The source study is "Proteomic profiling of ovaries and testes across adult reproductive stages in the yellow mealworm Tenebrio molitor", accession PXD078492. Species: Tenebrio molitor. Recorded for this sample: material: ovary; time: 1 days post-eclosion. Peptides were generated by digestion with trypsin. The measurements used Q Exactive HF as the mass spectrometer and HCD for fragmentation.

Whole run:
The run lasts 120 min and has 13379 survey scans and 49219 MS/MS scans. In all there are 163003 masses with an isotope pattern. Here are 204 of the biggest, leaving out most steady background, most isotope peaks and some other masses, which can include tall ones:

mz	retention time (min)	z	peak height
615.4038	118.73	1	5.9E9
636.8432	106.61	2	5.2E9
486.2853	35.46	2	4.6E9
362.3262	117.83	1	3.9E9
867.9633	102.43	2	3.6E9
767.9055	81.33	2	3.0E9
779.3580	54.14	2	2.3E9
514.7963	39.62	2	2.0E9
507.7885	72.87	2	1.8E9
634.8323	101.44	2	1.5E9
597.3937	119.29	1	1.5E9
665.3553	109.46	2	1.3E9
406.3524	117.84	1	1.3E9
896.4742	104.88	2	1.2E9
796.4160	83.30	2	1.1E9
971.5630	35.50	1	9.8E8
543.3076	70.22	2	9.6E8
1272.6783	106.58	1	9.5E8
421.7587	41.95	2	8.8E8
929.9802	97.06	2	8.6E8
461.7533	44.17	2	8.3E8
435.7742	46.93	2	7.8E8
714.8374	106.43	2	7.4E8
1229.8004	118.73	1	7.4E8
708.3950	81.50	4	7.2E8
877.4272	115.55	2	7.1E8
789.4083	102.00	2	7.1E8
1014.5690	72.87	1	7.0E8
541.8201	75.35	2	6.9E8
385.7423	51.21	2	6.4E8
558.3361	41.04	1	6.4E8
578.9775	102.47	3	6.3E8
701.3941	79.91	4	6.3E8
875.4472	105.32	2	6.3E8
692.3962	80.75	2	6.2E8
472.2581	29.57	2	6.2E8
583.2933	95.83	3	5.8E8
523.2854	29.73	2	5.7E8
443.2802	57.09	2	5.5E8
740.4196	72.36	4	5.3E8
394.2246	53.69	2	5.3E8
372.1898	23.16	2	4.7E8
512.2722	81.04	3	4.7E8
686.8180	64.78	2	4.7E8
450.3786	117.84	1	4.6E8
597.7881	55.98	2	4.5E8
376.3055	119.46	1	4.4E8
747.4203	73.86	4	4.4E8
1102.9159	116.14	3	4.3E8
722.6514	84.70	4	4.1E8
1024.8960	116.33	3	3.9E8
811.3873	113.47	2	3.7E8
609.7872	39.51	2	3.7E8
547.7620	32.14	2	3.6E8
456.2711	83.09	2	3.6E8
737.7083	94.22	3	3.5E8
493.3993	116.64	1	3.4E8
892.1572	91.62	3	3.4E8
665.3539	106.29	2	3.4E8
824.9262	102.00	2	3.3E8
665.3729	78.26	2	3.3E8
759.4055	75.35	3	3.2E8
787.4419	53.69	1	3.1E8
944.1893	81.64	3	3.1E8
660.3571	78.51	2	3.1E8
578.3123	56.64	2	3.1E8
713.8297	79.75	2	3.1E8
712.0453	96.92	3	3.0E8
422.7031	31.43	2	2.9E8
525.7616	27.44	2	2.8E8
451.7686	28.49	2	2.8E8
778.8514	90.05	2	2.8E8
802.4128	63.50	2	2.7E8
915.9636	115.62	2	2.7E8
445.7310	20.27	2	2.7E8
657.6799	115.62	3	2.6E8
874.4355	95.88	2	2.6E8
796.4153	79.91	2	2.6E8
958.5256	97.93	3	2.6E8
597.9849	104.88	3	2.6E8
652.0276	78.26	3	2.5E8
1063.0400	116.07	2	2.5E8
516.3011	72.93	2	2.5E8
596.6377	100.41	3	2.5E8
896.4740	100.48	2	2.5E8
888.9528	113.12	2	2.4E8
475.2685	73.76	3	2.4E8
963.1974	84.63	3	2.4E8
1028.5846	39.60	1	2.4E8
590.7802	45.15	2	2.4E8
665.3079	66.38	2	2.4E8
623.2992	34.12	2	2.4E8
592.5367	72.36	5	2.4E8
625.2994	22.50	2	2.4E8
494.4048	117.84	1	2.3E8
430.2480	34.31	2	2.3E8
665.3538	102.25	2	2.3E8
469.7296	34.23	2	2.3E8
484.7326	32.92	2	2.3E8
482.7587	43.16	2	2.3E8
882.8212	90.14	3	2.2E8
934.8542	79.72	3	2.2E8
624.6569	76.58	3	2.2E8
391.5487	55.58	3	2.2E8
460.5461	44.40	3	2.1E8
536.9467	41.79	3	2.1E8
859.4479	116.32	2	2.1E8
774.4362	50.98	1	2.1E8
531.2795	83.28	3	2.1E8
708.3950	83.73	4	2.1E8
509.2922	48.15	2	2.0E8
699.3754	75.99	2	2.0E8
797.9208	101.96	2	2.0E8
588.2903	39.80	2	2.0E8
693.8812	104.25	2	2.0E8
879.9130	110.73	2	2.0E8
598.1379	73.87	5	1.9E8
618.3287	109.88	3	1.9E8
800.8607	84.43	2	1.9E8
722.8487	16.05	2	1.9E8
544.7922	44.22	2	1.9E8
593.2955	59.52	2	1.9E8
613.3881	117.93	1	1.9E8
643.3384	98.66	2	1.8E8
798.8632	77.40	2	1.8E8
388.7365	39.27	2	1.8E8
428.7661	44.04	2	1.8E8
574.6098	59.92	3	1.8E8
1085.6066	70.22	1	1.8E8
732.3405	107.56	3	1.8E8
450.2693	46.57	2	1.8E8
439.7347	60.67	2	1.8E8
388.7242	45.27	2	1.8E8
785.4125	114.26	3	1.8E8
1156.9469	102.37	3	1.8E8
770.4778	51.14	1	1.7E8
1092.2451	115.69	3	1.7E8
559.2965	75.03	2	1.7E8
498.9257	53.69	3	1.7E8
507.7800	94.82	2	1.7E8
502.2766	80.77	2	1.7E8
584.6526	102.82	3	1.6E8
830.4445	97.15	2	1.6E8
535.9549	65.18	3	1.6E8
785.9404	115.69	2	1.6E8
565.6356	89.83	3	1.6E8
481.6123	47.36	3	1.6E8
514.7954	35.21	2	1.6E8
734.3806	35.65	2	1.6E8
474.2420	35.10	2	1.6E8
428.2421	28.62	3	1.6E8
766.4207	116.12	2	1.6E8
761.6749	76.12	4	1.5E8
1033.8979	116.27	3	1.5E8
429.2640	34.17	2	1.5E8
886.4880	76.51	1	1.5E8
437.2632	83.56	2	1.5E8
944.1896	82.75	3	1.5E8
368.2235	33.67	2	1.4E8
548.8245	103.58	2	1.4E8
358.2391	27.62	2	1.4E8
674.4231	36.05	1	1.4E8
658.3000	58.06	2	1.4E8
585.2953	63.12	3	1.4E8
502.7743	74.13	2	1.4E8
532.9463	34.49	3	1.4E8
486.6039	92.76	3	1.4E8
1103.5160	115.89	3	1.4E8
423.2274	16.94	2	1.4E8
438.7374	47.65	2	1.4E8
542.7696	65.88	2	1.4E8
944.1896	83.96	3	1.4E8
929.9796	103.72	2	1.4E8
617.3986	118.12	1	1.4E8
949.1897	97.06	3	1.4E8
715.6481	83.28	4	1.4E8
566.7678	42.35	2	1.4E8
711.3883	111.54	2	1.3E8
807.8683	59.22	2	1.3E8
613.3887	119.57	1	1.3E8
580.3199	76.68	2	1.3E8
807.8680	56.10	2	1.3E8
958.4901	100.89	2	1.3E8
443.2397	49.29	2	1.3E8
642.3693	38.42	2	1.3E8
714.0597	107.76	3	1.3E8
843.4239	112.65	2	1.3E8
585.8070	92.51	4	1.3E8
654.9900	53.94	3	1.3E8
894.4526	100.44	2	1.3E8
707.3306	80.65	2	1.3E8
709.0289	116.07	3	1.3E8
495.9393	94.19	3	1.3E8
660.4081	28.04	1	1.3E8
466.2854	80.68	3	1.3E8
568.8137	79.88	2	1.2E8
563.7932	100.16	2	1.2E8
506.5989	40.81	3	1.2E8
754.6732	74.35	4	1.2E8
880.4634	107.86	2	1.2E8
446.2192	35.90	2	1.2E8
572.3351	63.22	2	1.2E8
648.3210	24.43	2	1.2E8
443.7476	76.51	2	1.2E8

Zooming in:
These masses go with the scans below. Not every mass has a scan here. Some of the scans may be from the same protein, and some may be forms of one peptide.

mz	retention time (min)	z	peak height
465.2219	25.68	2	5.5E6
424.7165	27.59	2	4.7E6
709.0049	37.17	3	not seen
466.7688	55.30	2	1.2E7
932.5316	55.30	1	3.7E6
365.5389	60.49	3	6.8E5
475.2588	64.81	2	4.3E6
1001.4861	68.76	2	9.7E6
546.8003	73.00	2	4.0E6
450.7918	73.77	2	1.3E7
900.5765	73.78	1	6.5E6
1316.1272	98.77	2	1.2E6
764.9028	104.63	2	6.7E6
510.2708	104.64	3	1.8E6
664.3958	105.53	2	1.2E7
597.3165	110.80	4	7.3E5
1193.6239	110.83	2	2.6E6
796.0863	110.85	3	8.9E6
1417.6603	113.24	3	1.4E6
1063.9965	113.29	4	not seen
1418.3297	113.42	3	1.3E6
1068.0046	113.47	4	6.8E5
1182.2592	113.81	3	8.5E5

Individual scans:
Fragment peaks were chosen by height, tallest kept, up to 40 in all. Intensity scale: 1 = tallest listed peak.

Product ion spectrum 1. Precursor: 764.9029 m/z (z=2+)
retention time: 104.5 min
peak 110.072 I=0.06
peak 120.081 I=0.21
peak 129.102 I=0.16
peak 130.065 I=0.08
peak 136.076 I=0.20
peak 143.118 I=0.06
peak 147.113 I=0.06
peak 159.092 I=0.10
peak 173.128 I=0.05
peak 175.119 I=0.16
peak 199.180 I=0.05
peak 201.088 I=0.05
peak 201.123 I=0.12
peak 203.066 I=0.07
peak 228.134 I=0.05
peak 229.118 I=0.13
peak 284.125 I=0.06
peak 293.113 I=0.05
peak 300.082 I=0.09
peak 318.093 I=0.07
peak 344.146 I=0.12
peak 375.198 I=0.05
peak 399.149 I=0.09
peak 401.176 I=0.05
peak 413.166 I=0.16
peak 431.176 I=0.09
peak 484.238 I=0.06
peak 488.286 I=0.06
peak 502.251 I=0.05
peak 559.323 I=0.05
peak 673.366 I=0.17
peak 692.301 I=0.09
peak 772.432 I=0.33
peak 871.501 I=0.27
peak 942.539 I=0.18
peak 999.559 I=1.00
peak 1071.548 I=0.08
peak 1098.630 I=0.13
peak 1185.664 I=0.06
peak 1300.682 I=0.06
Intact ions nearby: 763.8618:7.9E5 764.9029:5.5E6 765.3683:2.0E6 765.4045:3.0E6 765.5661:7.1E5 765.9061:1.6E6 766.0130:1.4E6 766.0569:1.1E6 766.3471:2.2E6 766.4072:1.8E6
Peak annotations: 175.119 y1, 375.198 y3, 488.286 y4, 559.323 y5, 673.366 y6, 772.432 y7, 871.501 y8, 942.539 y9, 999.559 y10, 1098.630 y11, 1185.664 y12, 1300.682 y13, 229.118 b2, 344.146 b3, 431.176 b4, 413.166 b4-H2O, 201.123 a2, 201.088 AE internal, 203.066 DS internal, 228.134 VGA internal, 300.082 DDS-H2O internal, 318.093 DDS internal
Best match: LDDSVGAVVNALAER
Certainty: secure, 99%
Runners-up: none close
From: Sulfatase N-terminal domain-containing protein (GEV33_005460, A0A8J6HN69)

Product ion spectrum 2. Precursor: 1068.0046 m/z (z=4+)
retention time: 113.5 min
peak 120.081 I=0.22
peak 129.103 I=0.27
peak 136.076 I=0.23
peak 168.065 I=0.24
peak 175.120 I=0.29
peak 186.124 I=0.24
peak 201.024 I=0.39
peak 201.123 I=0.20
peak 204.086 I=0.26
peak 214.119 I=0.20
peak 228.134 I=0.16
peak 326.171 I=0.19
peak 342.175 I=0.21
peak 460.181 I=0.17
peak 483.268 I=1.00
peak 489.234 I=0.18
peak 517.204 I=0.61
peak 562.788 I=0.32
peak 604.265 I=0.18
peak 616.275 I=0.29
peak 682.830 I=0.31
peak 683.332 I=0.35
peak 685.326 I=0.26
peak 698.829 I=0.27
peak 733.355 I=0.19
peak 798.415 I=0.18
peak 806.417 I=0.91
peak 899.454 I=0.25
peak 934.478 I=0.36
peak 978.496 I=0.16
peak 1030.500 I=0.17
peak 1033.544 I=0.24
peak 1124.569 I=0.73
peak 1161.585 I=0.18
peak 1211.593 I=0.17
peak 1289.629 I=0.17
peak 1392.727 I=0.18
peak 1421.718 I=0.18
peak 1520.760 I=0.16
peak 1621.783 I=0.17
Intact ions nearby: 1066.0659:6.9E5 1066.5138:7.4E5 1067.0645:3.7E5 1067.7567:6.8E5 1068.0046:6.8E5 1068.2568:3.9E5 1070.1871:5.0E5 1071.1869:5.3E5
Peak annotations: 175.120 y1, 483.268 y4, 685.326 y6, 798.415 y7, 899.454 y8, 1124.569 y11, 562.788 y11++, 1211.593 y12, 214.119 b2, 342.175 b3, 733.355 b6, 616.275 b5-H2O, 186.124 a2, 201.123 IS internal, 228.134 VQ internal, 120.081 immonium F, 136.076 immonium Y
Best match: NVQYEVIDIAEPENEGLKDFM(+15.99)QTNC(+57.02)TSPGATISDPNPR isolated at M+3
Certainty: uncertain, 55%
Runners-up: NVQYEVIDIAEP(+15.99)ENEGLKDFMQTNC(+57.02)TSPGATISDPNPR isolated at M+3 (outside chance, 30%); something unlisted (outside chance, 15%)
From: Iron-sulfur clusters transporter ABCB7, mitochondrial (GEV33_013525, A0A8J6H8C8)

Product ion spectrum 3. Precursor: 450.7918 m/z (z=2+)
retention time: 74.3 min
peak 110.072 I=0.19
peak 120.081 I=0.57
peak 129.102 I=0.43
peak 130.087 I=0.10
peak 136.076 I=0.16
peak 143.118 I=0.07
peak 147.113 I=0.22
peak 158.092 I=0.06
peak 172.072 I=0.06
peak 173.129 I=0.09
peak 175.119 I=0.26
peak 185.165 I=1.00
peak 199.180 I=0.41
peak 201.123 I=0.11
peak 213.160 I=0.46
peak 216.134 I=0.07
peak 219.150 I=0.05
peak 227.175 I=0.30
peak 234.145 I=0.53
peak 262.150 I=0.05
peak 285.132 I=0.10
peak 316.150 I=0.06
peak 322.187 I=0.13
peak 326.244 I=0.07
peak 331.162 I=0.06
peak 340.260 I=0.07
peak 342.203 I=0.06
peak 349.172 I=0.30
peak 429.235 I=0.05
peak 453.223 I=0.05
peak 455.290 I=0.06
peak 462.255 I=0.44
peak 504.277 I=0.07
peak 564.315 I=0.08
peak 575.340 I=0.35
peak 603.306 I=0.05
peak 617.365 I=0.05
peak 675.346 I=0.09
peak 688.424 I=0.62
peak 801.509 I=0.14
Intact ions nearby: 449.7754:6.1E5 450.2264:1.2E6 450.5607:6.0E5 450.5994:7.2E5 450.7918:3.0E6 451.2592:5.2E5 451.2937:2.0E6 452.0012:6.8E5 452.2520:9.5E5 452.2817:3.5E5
Peak annotations: 147.113 y1, 234.145 y2, 349.172 y3, 462.255 y4, 575.340 y5, 688.424 y6, 801.509 y7, 213.160 b2, 326.244 b3, 129.102 y1-H2O, 130.087 y1-NH3, 216.134 y2-H2O, 331.162 y3-H2O, 185.165 a2, 199.180 LL-CO internal, 227.175 LL internal, 316.150 LDS internal, 340.260 LLI internal, 342.203 ILD internal, 429.235 ILDS internal, 455.290 LILD internal
Best match: VLLILDSK
Certainty: secure, 99%
Runners-up: none close
From: Iron-sulfur clusters transporter ABCB7, mitochondrial (GEV33_013525, A0A8J6H8C8)

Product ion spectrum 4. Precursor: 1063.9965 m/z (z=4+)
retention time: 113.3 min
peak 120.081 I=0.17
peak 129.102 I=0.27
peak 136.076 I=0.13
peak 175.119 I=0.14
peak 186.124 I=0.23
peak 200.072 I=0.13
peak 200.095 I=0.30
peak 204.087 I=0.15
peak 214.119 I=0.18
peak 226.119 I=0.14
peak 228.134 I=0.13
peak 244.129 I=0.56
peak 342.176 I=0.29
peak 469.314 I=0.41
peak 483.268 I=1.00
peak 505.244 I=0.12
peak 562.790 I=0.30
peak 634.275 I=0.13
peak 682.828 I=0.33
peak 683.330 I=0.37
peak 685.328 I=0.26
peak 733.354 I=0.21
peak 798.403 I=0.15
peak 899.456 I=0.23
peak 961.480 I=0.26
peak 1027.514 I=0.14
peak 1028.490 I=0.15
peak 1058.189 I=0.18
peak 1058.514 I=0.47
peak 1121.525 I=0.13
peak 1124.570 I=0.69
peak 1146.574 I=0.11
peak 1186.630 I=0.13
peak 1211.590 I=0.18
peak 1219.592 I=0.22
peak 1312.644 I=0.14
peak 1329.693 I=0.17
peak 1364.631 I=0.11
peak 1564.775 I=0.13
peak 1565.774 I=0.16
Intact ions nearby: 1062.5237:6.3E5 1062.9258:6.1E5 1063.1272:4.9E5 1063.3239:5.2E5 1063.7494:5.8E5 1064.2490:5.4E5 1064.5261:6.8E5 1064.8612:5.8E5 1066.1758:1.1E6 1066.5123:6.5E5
Peak annotations: 175.119 y1, 483.268 y4, 685.328 y6, 798.403 y7, 899.456 y8, 1027.514 y10, 1124.570 y11, 562.790 y11++, 1211.590 y12, 1312.644 y13, 214.119 b2, 342.176 b3, 505.244 b4, 634.275 b5, 733.354 b6, 961.480 b8, 186.124 a2, 226.119 PGA internal, 228.134 VQ internal, 244.129 KD internal, 120.081 immonium F, 136.076 immonium Y
Best match: NVQYEVIDIAEPEN(+0.98)EGLKDFMQTNC(+57.02)TSPGATISDPNPR isolated at M+2
Certainty: outside chance, 30%
Runners-up: NVQYEVIDIAEPENEGLKDFMQTNC(+57.02)TSPGATISDPNPR isolated at M+3 (outside chance, 25%); NVQYEVIDIAEPENEGLKDFMQTN(+0.98)C(+57.02)TSPGATISDPNPR isolated at M+2 (outside chance, 20%); NVQYEVIDIAEPENEGLKDFMQ(+0.98)TNC(+57.02)TSPGATISDPNPR isolated at M+2 (outside chance, 10%)
From: Iron-sulfur clusters transporter ABCB7, mitochondrial (GEV33_013525, A0A8J6H8C8)

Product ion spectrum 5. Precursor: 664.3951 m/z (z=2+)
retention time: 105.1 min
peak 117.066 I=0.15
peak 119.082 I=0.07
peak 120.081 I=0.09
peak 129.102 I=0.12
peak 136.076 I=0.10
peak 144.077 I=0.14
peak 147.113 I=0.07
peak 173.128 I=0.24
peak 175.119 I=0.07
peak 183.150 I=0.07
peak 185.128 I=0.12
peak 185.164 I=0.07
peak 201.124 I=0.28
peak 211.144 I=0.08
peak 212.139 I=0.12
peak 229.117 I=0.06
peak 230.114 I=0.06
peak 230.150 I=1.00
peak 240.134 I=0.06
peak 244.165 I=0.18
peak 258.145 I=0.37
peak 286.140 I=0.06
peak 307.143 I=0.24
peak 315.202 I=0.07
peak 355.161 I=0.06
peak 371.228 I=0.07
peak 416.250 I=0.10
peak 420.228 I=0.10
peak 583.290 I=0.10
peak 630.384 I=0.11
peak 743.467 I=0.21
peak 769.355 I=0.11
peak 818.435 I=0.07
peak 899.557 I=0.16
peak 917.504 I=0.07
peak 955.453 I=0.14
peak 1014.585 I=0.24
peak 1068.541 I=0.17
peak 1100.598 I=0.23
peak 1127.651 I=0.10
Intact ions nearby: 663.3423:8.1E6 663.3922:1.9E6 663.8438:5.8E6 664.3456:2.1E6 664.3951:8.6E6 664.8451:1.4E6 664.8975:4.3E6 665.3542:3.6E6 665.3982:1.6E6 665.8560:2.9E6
Peak annotations: 147.113 y1, 244.165 y2, 315.202 y3, 416.250 y4, 630.384 y6, 743.467 y7, 899.557 y9, 1014.585 y10, 201.124 b2, 129.102 y1-H2O, 173.128 a2, 286.140 LDG internal, 371.228 GVLT internal
Best match: LSLDGVLTITAPK
Certainty: favoured, 75%
Runners-up: something unlisted (outside chance, 25%)

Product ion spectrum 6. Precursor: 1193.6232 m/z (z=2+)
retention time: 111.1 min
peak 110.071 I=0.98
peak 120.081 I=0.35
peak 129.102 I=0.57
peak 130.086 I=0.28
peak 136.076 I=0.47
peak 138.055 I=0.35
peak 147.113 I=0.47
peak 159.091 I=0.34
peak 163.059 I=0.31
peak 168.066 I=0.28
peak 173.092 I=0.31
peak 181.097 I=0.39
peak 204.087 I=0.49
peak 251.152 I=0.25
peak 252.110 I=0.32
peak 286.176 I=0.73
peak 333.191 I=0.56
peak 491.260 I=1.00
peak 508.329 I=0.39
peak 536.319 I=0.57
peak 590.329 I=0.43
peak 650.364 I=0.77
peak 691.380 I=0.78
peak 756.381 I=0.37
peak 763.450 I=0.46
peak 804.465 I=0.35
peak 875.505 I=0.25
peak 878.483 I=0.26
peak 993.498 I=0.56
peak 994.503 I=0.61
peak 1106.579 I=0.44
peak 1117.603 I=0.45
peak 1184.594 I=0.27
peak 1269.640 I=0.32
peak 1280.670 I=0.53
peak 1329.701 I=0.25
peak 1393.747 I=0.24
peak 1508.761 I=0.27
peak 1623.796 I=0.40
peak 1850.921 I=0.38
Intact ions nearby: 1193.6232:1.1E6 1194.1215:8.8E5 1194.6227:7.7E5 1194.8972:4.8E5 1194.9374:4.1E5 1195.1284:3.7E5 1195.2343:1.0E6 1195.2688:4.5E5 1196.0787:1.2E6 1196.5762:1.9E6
Peak annotations: 147.113 y1, 333.191 y2, 491.260 y4, 590.329 y5, 691.380 y6, 804.465 y7, 875.505 y8, 1117.603 y11, 1280.670 y12, 1393.747 y13, 1508.761 y14, 1623.796 y15, 1850.921 y17, 994.503 y18++, 173.092 b2, 286.176 b3, 536.319 b5, 650.364 b6, 763.450 b7, 878.483 b8, 993.498 b9, 1106.579 b10, 1269.640 b11, 756.381 b14++, 129.102 y1-H2O, 130.086 y1-NH3, 251.152 LH internal, 252.110 HN internal, 110.071 immonium H, 136.076 immonium Y, 159.091 immonium W
Best match: TAILHNIDDIYGNAALTVGTWK
Certainty: secure, 99%
Runners-up: none close
From: Sulfatase N-terminal domain-containing protein (GEV33_005460, A0A8J6HN69)

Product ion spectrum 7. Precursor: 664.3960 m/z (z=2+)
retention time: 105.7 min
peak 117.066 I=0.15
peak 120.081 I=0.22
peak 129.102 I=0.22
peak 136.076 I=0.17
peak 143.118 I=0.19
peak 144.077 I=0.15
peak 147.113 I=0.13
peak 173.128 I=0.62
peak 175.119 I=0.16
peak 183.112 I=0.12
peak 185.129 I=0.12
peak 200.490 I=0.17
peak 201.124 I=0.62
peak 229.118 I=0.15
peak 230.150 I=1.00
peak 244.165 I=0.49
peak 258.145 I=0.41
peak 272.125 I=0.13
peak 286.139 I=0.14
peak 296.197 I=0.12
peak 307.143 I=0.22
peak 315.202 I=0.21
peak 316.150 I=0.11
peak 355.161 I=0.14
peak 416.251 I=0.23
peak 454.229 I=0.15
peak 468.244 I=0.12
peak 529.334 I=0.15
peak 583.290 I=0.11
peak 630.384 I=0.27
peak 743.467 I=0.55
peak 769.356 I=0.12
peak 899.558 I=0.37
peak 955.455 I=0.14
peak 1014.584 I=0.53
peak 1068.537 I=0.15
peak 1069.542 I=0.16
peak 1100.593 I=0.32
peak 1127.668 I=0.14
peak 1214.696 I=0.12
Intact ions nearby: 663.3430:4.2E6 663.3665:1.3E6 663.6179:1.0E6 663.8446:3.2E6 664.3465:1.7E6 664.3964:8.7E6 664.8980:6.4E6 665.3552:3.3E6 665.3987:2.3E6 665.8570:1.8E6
Peak annotations: 147.113 y1, 244.165 y2, 315.202 y3, 416.251 y4, 529.334 y5, 630.384 y6, 743.467 y7, 899.558 y9, 1014.584 y10, 1127.668 y11, 1214.696 y12, 201.124 b2, 129.102 y1-H2O, 183.112 b2-H2O, 296.197 b3-H2O, 468.244 b5-H2O, 173.128 a2, 229.118 LD internal, 272.125 DGV internal, 286.139 LDG internal, 316.150 SLD internal
Best match: LSLDGVLTITAPK
Certainty: favoured, 75%
Runners-up: something unlisted (outside chance, 25%)

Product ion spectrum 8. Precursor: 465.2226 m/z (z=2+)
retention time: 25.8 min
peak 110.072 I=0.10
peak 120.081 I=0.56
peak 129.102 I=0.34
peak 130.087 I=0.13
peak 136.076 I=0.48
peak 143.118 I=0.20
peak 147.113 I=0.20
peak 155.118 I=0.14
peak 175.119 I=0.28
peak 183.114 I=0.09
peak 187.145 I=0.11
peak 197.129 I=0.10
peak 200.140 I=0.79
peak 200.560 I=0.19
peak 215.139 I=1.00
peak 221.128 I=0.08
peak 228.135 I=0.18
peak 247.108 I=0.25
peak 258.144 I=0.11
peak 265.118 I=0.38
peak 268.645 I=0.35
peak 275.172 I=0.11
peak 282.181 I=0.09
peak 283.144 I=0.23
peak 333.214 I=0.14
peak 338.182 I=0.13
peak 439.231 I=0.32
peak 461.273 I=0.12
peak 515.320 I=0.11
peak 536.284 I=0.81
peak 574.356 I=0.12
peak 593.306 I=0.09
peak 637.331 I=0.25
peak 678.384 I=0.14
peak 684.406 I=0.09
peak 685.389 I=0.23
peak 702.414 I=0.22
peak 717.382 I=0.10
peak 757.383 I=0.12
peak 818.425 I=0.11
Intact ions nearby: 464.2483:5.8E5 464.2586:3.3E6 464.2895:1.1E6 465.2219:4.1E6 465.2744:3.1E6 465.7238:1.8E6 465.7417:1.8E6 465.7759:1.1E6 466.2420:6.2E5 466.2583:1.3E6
Peak annotations: 175.119 y1, 338.182 y2, 439.231 y3, 536.284 y4, 268.645 y4++, 637.331 y5, 265.118 a2, 136.076 immonium Y
Best match: EYTPTYR
Certainty: secure, 99%
Runners-up: none close
From: Sulfatase N-terminal domain-containing protein (GEV33_005460, A0A8J6HN69)

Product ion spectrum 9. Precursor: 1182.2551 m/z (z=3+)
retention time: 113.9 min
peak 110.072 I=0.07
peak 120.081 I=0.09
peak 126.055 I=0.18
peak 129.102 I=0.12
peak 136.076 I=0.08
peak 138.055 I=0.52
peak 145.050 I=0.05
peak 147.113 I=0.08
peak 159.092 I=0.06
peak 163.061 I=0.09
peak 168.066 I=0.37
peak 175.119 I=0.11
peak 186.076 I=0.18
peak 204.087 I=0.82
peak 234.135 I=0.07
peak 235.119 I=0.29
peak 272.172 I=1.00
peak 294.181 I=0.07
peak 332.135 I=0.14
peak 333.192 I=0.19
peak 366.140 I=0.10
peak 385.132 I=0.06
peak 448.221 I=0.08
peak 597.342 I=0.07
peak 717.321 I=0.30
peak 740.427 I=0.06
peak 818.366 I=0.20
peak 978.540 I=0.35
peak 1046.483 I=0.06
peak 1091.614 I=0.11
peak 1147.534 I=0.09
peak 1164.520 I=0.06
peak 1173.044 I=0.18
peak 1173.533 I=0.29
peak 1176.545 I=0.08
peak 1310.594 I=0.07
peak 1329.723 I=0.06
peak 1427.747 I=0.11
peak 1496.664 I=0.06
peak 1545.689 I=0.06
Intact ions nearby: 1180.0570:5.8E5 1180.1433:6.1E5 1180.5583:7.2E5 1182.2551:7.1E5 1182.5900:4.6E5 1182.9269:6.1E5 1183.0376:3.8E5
Peak annotations: none
Best match: no confident match

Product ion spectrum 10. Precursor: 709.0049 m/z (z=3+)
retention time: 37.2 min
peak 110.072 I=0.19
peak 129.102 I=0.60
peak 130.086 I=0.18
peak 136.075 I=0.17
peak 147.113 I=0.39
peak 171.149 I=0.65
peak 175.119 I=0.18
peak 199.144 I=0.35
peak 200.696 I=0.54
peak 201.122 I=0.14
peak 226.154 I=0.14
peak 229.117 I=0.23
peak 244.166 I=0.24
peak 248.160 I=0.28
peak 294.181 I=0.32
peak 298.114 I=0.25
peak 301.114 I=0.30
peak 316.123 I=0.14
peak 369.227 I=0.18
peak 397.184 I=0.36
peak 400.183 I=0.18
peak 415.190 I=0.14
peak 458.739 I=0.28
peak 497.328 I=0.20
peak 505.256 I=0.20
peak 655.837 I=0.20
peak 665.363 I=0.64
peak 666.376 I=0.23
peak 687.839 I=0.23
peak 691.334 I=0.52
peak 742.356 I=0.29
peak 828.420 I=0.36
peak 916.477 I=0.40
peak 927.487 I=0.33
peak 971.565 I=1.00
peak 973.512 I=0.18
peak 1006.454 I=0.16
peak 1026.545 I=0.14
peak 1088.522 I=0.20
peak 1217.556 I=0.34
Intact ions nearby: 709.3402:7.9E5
Peak annotations: 147.113 y1, 248.160 y2, 691.334 y6, 916.477 y8, 458.739 y8++, 742.356 y13++, 1006.454 y18++, 229.117 b2, 400.183 b4, 129.102 y1-H2O, 130.086 y1-NH3, 201.122 a2, 301.114 NGE internal, 110.072 immonium H
Best match: LDNGEIHSEDVPKEANETK
Certainty: probable, 90%
Runners-up: none close
From: Iron-sulfur clusters transporter ABCB7, mitochondrial (GEV33_013525, A0A8J6H8C8)

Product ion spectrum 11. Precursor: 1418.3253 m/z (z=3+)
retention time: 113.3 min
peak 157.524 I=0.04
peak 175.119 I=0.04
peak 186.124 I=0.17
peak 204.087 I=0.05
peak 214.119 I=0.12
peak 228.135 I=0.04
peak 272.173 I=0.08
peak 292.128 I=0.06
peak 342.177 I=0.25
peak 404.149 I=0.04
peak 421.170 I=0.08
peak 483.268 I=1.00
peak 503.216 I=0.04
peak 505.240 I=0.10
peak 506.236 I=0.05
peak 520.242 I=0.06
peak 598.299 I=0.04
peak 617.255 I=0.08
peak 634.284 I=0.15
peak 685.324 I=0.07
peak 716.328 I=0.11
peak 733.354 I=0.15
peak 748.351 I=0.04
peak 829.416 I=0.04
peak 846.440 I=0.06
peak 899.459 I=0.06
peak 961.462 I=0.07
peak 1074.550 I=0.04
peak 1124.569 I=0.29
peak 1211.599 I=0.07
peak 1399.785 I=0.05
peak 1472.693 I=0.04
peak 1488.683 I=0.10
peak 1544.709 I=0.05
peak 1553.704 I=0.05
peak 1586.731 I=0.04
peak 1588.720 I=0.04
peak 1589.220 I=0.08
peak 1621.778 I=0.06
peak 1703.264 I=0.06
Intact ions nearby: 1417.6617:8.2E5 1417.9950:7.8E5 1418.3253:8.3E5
Peak annotations: 175.119 y1, 272.173 y2, 483.268 y4, 598.299 y5, 685.324 y6, 899.459 y8, 1124.569 y11, 1211.599 y12, 1472.693 y14, 1586.731 y15, 1553.704 y28++, 1589.220 y29++, 1703.264 y31++, 214.119 b2, 342.177 b3, 505.240 b4, 634.284 b5, 733.354 b6, 846.440 b7, 961.462 b8, 1074.550 b9, 617.255 b5-NH3, 716.328 b6-NH3, 829.416 b7-NH3, 186.124 a2, 228.135 VQ internal, 292.128 QY internal, 421.170 QYE internal, 520.242 VQYE internal
Best match: NVQYEVIDIAEPEN(+0.98)EGLKDFMQTNC(+57.02)TSPGATISDPNPR isolated at M+2
Certainty: uncertain, 55%
Runners-up: NVQYEVIDIAEPENEGLKDFMQ(+0.98)TNC(+57.02)TSPGATISDPNPR isolated at M+2 (outside chance, 15%); NVQYEVIDIAEPENEGLKDFMQTN(+0.98)C(+57.02)TSPGATISDPNPR isolated at M+2 (outside chance, 10%); NVQYEVIDIAEPENEGLKDFMQTNC(+57.02)TSPGATISDPNPR isolated at M+3 (outside chance, 10%)
From: Iron-sulfur clusters transporter ABCB7, mitochondrial (GEV33_013525, A0A8J6H8C8)

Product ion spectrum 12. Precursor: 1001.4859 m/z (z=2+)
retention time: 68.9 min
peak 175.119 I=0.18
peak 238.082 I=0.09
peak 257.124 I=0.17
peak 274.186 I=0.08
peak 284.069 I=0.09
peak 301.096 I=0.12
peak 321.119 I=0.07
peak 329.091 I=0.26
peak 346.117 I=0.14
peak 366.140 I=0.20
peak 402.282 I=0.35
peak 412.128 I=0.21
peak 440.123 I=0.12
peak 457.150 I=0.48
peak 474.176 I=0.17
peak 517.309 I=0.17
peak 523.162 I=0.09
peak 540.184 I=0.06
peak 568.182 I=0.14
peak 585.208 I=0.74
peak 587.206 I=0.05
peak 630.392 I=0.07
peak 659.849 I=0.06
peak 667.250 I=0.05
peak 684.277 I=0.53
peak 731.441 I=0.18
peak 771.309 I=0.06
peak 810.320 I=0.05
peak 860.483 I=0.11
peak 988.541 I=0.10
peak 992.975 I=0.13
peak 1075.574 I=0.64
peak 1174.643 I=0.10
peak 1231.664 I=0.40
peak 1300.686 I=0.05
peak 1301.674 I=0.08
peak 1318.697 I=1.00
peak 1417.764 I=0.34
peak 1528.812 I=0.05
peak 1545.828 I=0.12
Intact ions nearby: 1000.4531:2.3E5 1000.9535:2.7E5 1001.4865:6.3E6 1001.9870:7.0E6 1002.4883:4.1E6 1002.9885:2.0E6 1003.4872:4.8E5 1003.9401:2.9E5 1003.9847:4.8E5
Peak annotations: none
Best match: no peptide assigned

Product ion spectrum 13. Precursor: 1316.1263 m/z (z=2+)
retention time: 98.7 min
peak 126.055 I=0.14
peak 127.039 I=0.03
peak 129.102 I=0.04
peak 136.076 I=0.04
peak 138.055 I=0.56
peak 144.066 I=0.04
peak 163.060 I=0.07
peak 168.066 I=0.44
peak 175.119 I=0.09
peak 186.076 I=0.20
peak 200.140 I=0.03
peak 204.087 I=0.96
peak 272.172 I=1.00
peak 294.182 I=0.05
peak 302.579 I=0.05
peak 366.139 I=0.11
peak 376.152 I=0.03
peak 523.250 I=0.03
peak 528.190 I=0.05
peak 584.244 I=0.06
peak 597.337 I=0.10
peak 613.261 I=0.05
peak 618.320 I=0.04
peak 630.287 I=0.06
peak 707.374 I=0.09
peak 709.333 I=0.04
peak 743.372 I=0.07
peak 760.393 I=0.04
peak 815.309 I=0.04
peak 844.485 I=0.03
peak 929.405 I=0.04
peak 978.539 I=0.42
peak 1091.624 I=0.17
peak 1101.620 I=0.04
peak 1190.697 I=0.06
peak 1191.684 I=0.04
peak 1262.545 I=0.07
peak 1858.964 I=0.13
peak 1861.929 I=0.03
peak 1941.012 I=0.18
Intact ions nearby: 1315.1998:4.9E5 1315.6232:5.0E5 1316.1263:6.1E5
Peak annotations: none
Best match: unknown

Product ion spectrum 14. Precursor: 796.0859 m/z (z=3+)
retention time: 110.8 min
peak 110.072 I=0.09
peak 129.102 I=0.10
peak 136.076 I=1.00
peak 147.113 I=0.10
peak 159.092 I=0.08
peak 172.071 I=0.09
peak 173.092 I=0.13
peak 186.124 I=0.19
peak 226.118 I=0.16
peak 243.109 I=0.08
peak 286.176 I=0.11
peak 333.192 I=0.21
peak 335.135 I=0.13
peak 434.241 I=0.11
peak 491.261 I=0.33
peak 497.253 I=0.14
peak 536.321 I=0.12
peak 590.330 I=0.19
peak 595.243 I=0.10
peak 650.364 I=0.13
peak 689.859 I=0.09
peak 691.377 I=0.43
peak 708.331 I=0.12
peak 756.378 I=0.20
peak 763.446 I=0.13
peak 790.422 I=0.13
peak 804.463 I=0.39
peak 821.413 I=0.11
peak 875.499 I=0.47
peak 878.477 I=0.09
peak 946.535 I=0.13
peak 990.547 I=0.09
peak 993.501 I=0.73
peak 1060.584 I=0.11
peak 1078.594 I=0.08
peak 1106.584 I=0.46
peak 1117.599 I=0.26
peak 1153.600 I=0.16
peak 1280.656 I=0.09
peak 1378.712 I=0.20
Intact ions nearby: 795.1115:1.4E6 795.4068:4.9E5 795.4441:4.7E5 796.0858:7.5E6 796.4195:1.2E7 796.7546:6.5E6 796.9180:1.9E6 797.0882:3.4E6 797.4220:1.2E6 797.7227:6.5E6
Same neutral mass as scan 6, in a different charge state and at about the same time. The peaks in common include scan 6's y2, y4, y5, y6, y7, y8, y11 and y12.
Peak annotations: 147.113 y1, 333.192 y2, 434.241 y3, 491.261 y4, 590.330 y5, 691.377 y6, 804.463 y7, 875.499 y8, 946.535 y9, 1060.584 y10, 1117.599 y11, 1280.656 y12, 173.092 b2, 286.176 b3, 536.321 b5, 650.364 b6, 763.446 b7, 878.477 b8, 993.501 b9, 497.253 b9++, 1106.584 b10, 756.378 b14++, 129.102 y1-H2O, 1078.594 a10, 172.071 GN internal, 243.109 GNA internal, 335.135 YGN internal, 110.072 immonium H, 136.076 immonium Y, 159.092 immonium W
Best match: TAILHNIDDIYGNAALTVGTWK
Certainty: secure, 99%
Runners-up: none close
From: Sulfatase N-terminal domain-containing protein (GEV33_005460, A0A8J6HN69)

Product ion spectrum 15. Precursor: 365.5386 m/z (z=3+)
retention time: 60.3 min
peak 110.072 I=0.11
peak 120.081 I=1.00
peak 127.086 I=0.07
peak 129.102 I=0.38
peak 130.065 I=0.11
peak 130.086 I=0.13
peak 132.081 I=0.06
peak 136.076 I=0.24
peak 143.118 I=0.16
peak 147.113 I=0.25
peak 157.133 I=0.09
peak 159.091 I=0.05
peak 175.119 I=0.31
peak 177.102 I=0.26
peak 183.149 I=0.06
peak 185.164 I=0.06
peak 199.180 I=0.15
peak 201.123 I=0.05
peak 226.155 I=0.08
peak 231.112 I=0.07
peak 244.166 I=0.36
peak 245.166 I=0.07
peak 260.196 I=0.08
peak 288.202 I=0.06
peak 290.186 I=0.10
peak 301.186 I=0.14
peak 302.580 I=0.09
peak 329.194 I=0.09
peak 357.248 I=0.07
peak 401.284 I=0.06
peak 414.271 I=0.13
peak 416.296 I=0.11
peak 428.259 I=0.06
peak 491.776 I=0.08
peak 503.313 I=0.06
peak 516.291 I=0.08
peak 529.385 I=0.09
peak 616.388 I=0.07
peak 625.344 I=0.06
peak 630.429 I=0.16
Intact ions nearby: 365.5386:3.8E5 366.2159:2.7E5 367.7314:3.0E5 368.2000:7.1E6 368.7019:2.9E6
Peak annotations: 175.119 y1, 416.296 y3, 529.385 y4, 630.429 y5, 120.081 immonium F
Best match: FADMTLLKR
Certainty: secure, 99%
Runners-up: none close
From: Lipase domain-containing protein (GEV33_008212, A0A8J6LB23)

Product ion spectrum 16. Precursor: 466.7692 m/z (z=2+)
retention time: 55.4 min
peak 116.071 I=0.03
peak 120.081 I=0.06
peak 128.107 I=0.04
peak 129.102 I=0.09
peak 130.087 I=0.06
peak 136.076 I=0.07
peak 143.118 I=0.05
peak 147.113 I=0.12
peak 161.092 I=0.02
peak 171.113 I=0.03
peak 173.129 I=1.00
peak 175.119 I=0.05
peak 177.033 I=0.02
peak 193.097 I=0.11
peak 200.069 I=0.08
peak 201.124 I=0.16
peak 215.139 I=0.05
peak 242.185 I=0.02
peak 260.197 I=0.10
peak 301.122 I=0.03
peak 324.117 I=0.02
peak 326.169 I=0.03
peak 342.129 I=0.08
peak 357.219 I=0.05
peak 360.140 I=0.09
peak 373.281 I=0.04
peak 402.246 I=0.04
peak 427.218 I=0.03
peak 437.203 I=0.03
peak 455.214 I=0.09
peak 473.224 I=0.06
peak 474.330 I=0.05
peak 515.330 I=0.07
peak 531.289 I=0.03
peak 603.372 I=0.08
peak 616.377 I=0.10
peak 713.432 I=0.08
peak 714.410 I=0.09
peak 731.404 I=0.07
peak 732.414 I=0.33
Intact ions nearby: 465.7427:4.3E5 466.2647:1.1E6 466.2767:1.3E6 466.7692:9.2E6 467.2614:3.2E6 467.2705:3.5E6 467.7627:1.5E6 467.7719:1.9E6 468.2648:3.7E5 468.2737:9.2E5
Peak annotations: 147.113 y1, 260.197 y2, 373.281 y3, 474.330 y4, 603.372 y5, 732.414 y6, 201.124 b2, 129.102 y1-H2O, 130.087 y1-NH3, 242.185 y2-H2O, 714.410 y6-H2O, 173.129 a2, 215.139 TL internal, 342.129 EET-H2O internal, 360.140 EET internal, 473.224 LEET internal
Best match: SLEETLIK
Certainty: secure, 99%
Runners-up: none close
From: Sulfatase N-terminal domain-containing protein (GEV33_005460, A0A8J6HN69)

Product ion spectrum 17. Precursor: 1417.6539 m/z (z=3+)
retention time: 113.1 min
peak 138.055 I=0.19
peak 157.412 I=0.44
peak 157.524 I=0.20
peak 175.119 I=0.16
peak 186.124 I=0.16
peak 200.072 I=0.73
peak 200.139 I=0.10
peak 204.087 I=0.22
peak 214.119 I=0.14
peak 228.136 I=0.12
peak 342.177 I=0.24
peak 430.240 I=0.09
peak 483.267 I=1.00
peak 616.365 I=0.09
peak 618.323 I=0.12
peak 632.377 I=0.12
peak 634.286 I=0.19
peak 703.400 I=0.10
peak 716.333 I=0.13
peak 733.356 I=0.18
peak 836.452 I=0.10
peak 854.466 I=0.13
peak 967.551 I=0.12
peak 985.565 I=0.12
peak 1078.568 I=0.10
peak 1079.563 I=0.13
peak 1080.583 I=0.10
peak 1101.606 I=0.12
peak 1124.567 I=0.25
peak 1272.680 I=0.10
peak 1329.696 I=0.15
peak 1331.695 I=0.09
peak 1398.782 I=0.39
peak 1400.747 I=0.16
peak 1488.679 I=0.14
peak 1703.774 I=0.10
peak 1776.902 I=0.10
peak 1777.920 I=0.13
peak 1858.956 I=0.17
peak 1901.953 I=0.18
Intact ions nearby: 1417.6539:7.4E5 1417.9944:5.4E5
Peak annotations: 175.119 y1, 483.267 y4, 1124.567 y11, 1488.679 y27++, 214.119 b2, 342.177 b3, 634.286 b5, 733.356 b6, 716.333 b6-NH3, 186.124 a2
Best match: NVQYEVIDIAEPENEGLKDFMQTNC(+57.02)TSPGATISDPNPR isolated at M+1
Certainty: outside chance, 30%
Runners-up: NVQYEVIDIAEPENEGLKDFMQTN(+0.98)C(+57.02)TSPGATISDPNPR (outside chance, 10%); NVQYEVIDIAEPEN(+0.98)EGLKDFMQTNC(+57.02)TSPGATISDPNPR (outside chance, 10%); something unlisted (uncertain, 50%)
From: Iron-sulfur clusters transporter ABCB7, mitochondrial (GEV33_013525, A0A8J6H8C8), if the peptide is right

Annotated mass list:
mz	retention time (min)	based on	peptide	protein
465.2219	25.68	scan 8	EYTPTYR	Sulfatase N-terminal domain-containing protein (A0A8J6HN69)
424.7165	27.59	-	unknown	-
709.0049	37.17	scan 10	LDNGEIHSEDVPKEANETK	Iron-sulfur clusters transporter ABCB7, mitochondrial (A0A8J6H8C8)
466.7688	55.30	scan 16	SLEETLIK	Sulfatase N-terminal domain-containing protein (A0A8J6HN69)
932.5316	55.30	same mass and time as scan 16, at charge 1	SLEETLIK	Sulfatase N-terminal domain-containing protein (A0A8J6HN69)
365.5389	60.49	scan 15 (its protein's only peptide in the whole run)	FADMTLLKR	Lipase domain-containing protein (A0A8J6LB23) (rests on one peptide)
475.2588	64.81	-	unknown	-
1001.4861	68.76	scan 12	unknown	-
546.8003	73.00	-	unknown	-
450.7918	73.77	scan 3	VLLILDSK	Iron-sulfur clusters transporter ABCB7, mitochondrial (A0A8J6H8C8)
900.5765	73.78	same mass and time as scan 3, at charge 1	VLLILDSK	Iron-sulfur clusters transporter ABCB7, mitochondrial (A0A8J6H8C8)
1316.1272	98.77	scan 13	unknown	-
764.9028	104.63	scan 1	LDDSVGAVVNALAER	Sulfatase N-terminal domain-containing protein (A0A8J6HN69)
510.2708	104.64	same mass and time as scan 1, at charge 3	LDDSVGAVVNALAER	Sulfatase N-terminal domain-containing protein (A0A8J6HN69)
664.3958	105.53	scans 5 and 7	LSLDGVLTITAPK (uncertain)	-
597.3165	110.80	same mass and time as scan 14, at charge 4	TAILHNIDDIYGNAALTVGTWK	Sulfatase N-terminal domain-containing protein (A0A8J6HN69)
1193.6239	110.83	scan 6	TAILHNIDDIYGNAALTVGTWK	Sulfatase N-terminal domain-containing protein (A0A8J6HN69)
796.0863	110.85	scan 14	TAILHNIDDIYGNAALTVGTWK	Sulfatase N-terminal domain-containing protein (A0A8J6HN69)
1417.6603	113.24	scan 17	NVQYEVIDIAEPENEGLKDFMQTNC(+57.02)TSPGATISDPNPR isolated at M+1 (only a guess)	Iron-sulfur clusters transporter ABCB7, mitochondrial (A0A8J6H8C8), if the peptide is right
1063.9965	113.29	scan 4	NVQYEVIDIAEPEN(+0.98)EGLKDFMQTNC(+57.02)TSPGATISDPNPR isolated at M+2 (uncertain)	Iron-sulfur clusters transporter ABCB7, mitochondrial (A0A8J6H8C8)
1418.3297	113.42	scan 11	NVQYEVIDIAEPEN(+0.98)EGLKDFMQTNC(+57.02)TSPGATISDPNPR isolated at M+2 (uncertain)	Iron-sulfur clusters transporter ABCB7, mitochondrial (A0A8J6H8C8)
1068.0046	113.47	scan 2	NVQYEVIDIAEPENEGLKDFM(+15.99)QTNC(+57.02)TSPGATISDPNPR isolated at M+3 (site uncertain)	Iron-sulfur clusters transporter ABCB7, mitochondrial (A0A8J6H8C8)
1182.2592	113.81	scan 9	unknown	-

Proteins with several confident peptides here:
- Scans 1, 6, 8, 14 and 16: 4 peptides of Sulfatase N-terminal domain-containing protein (GEV33_005460, A0A8J6HN69). These scans cover residues 134-140, 252-266, 372-393 and 495-502 of its 542 residues.
- Scans 2, 3, 4, 10 and 11: 3 peptides of Iron-sulfur clusters transporter ABCB7, mitochondrial (GEV33_013525, A0A8J6H8C8). These scans cover residues 251-296 and 347-365 of its 1199 residues. Scan 17 may belong here too.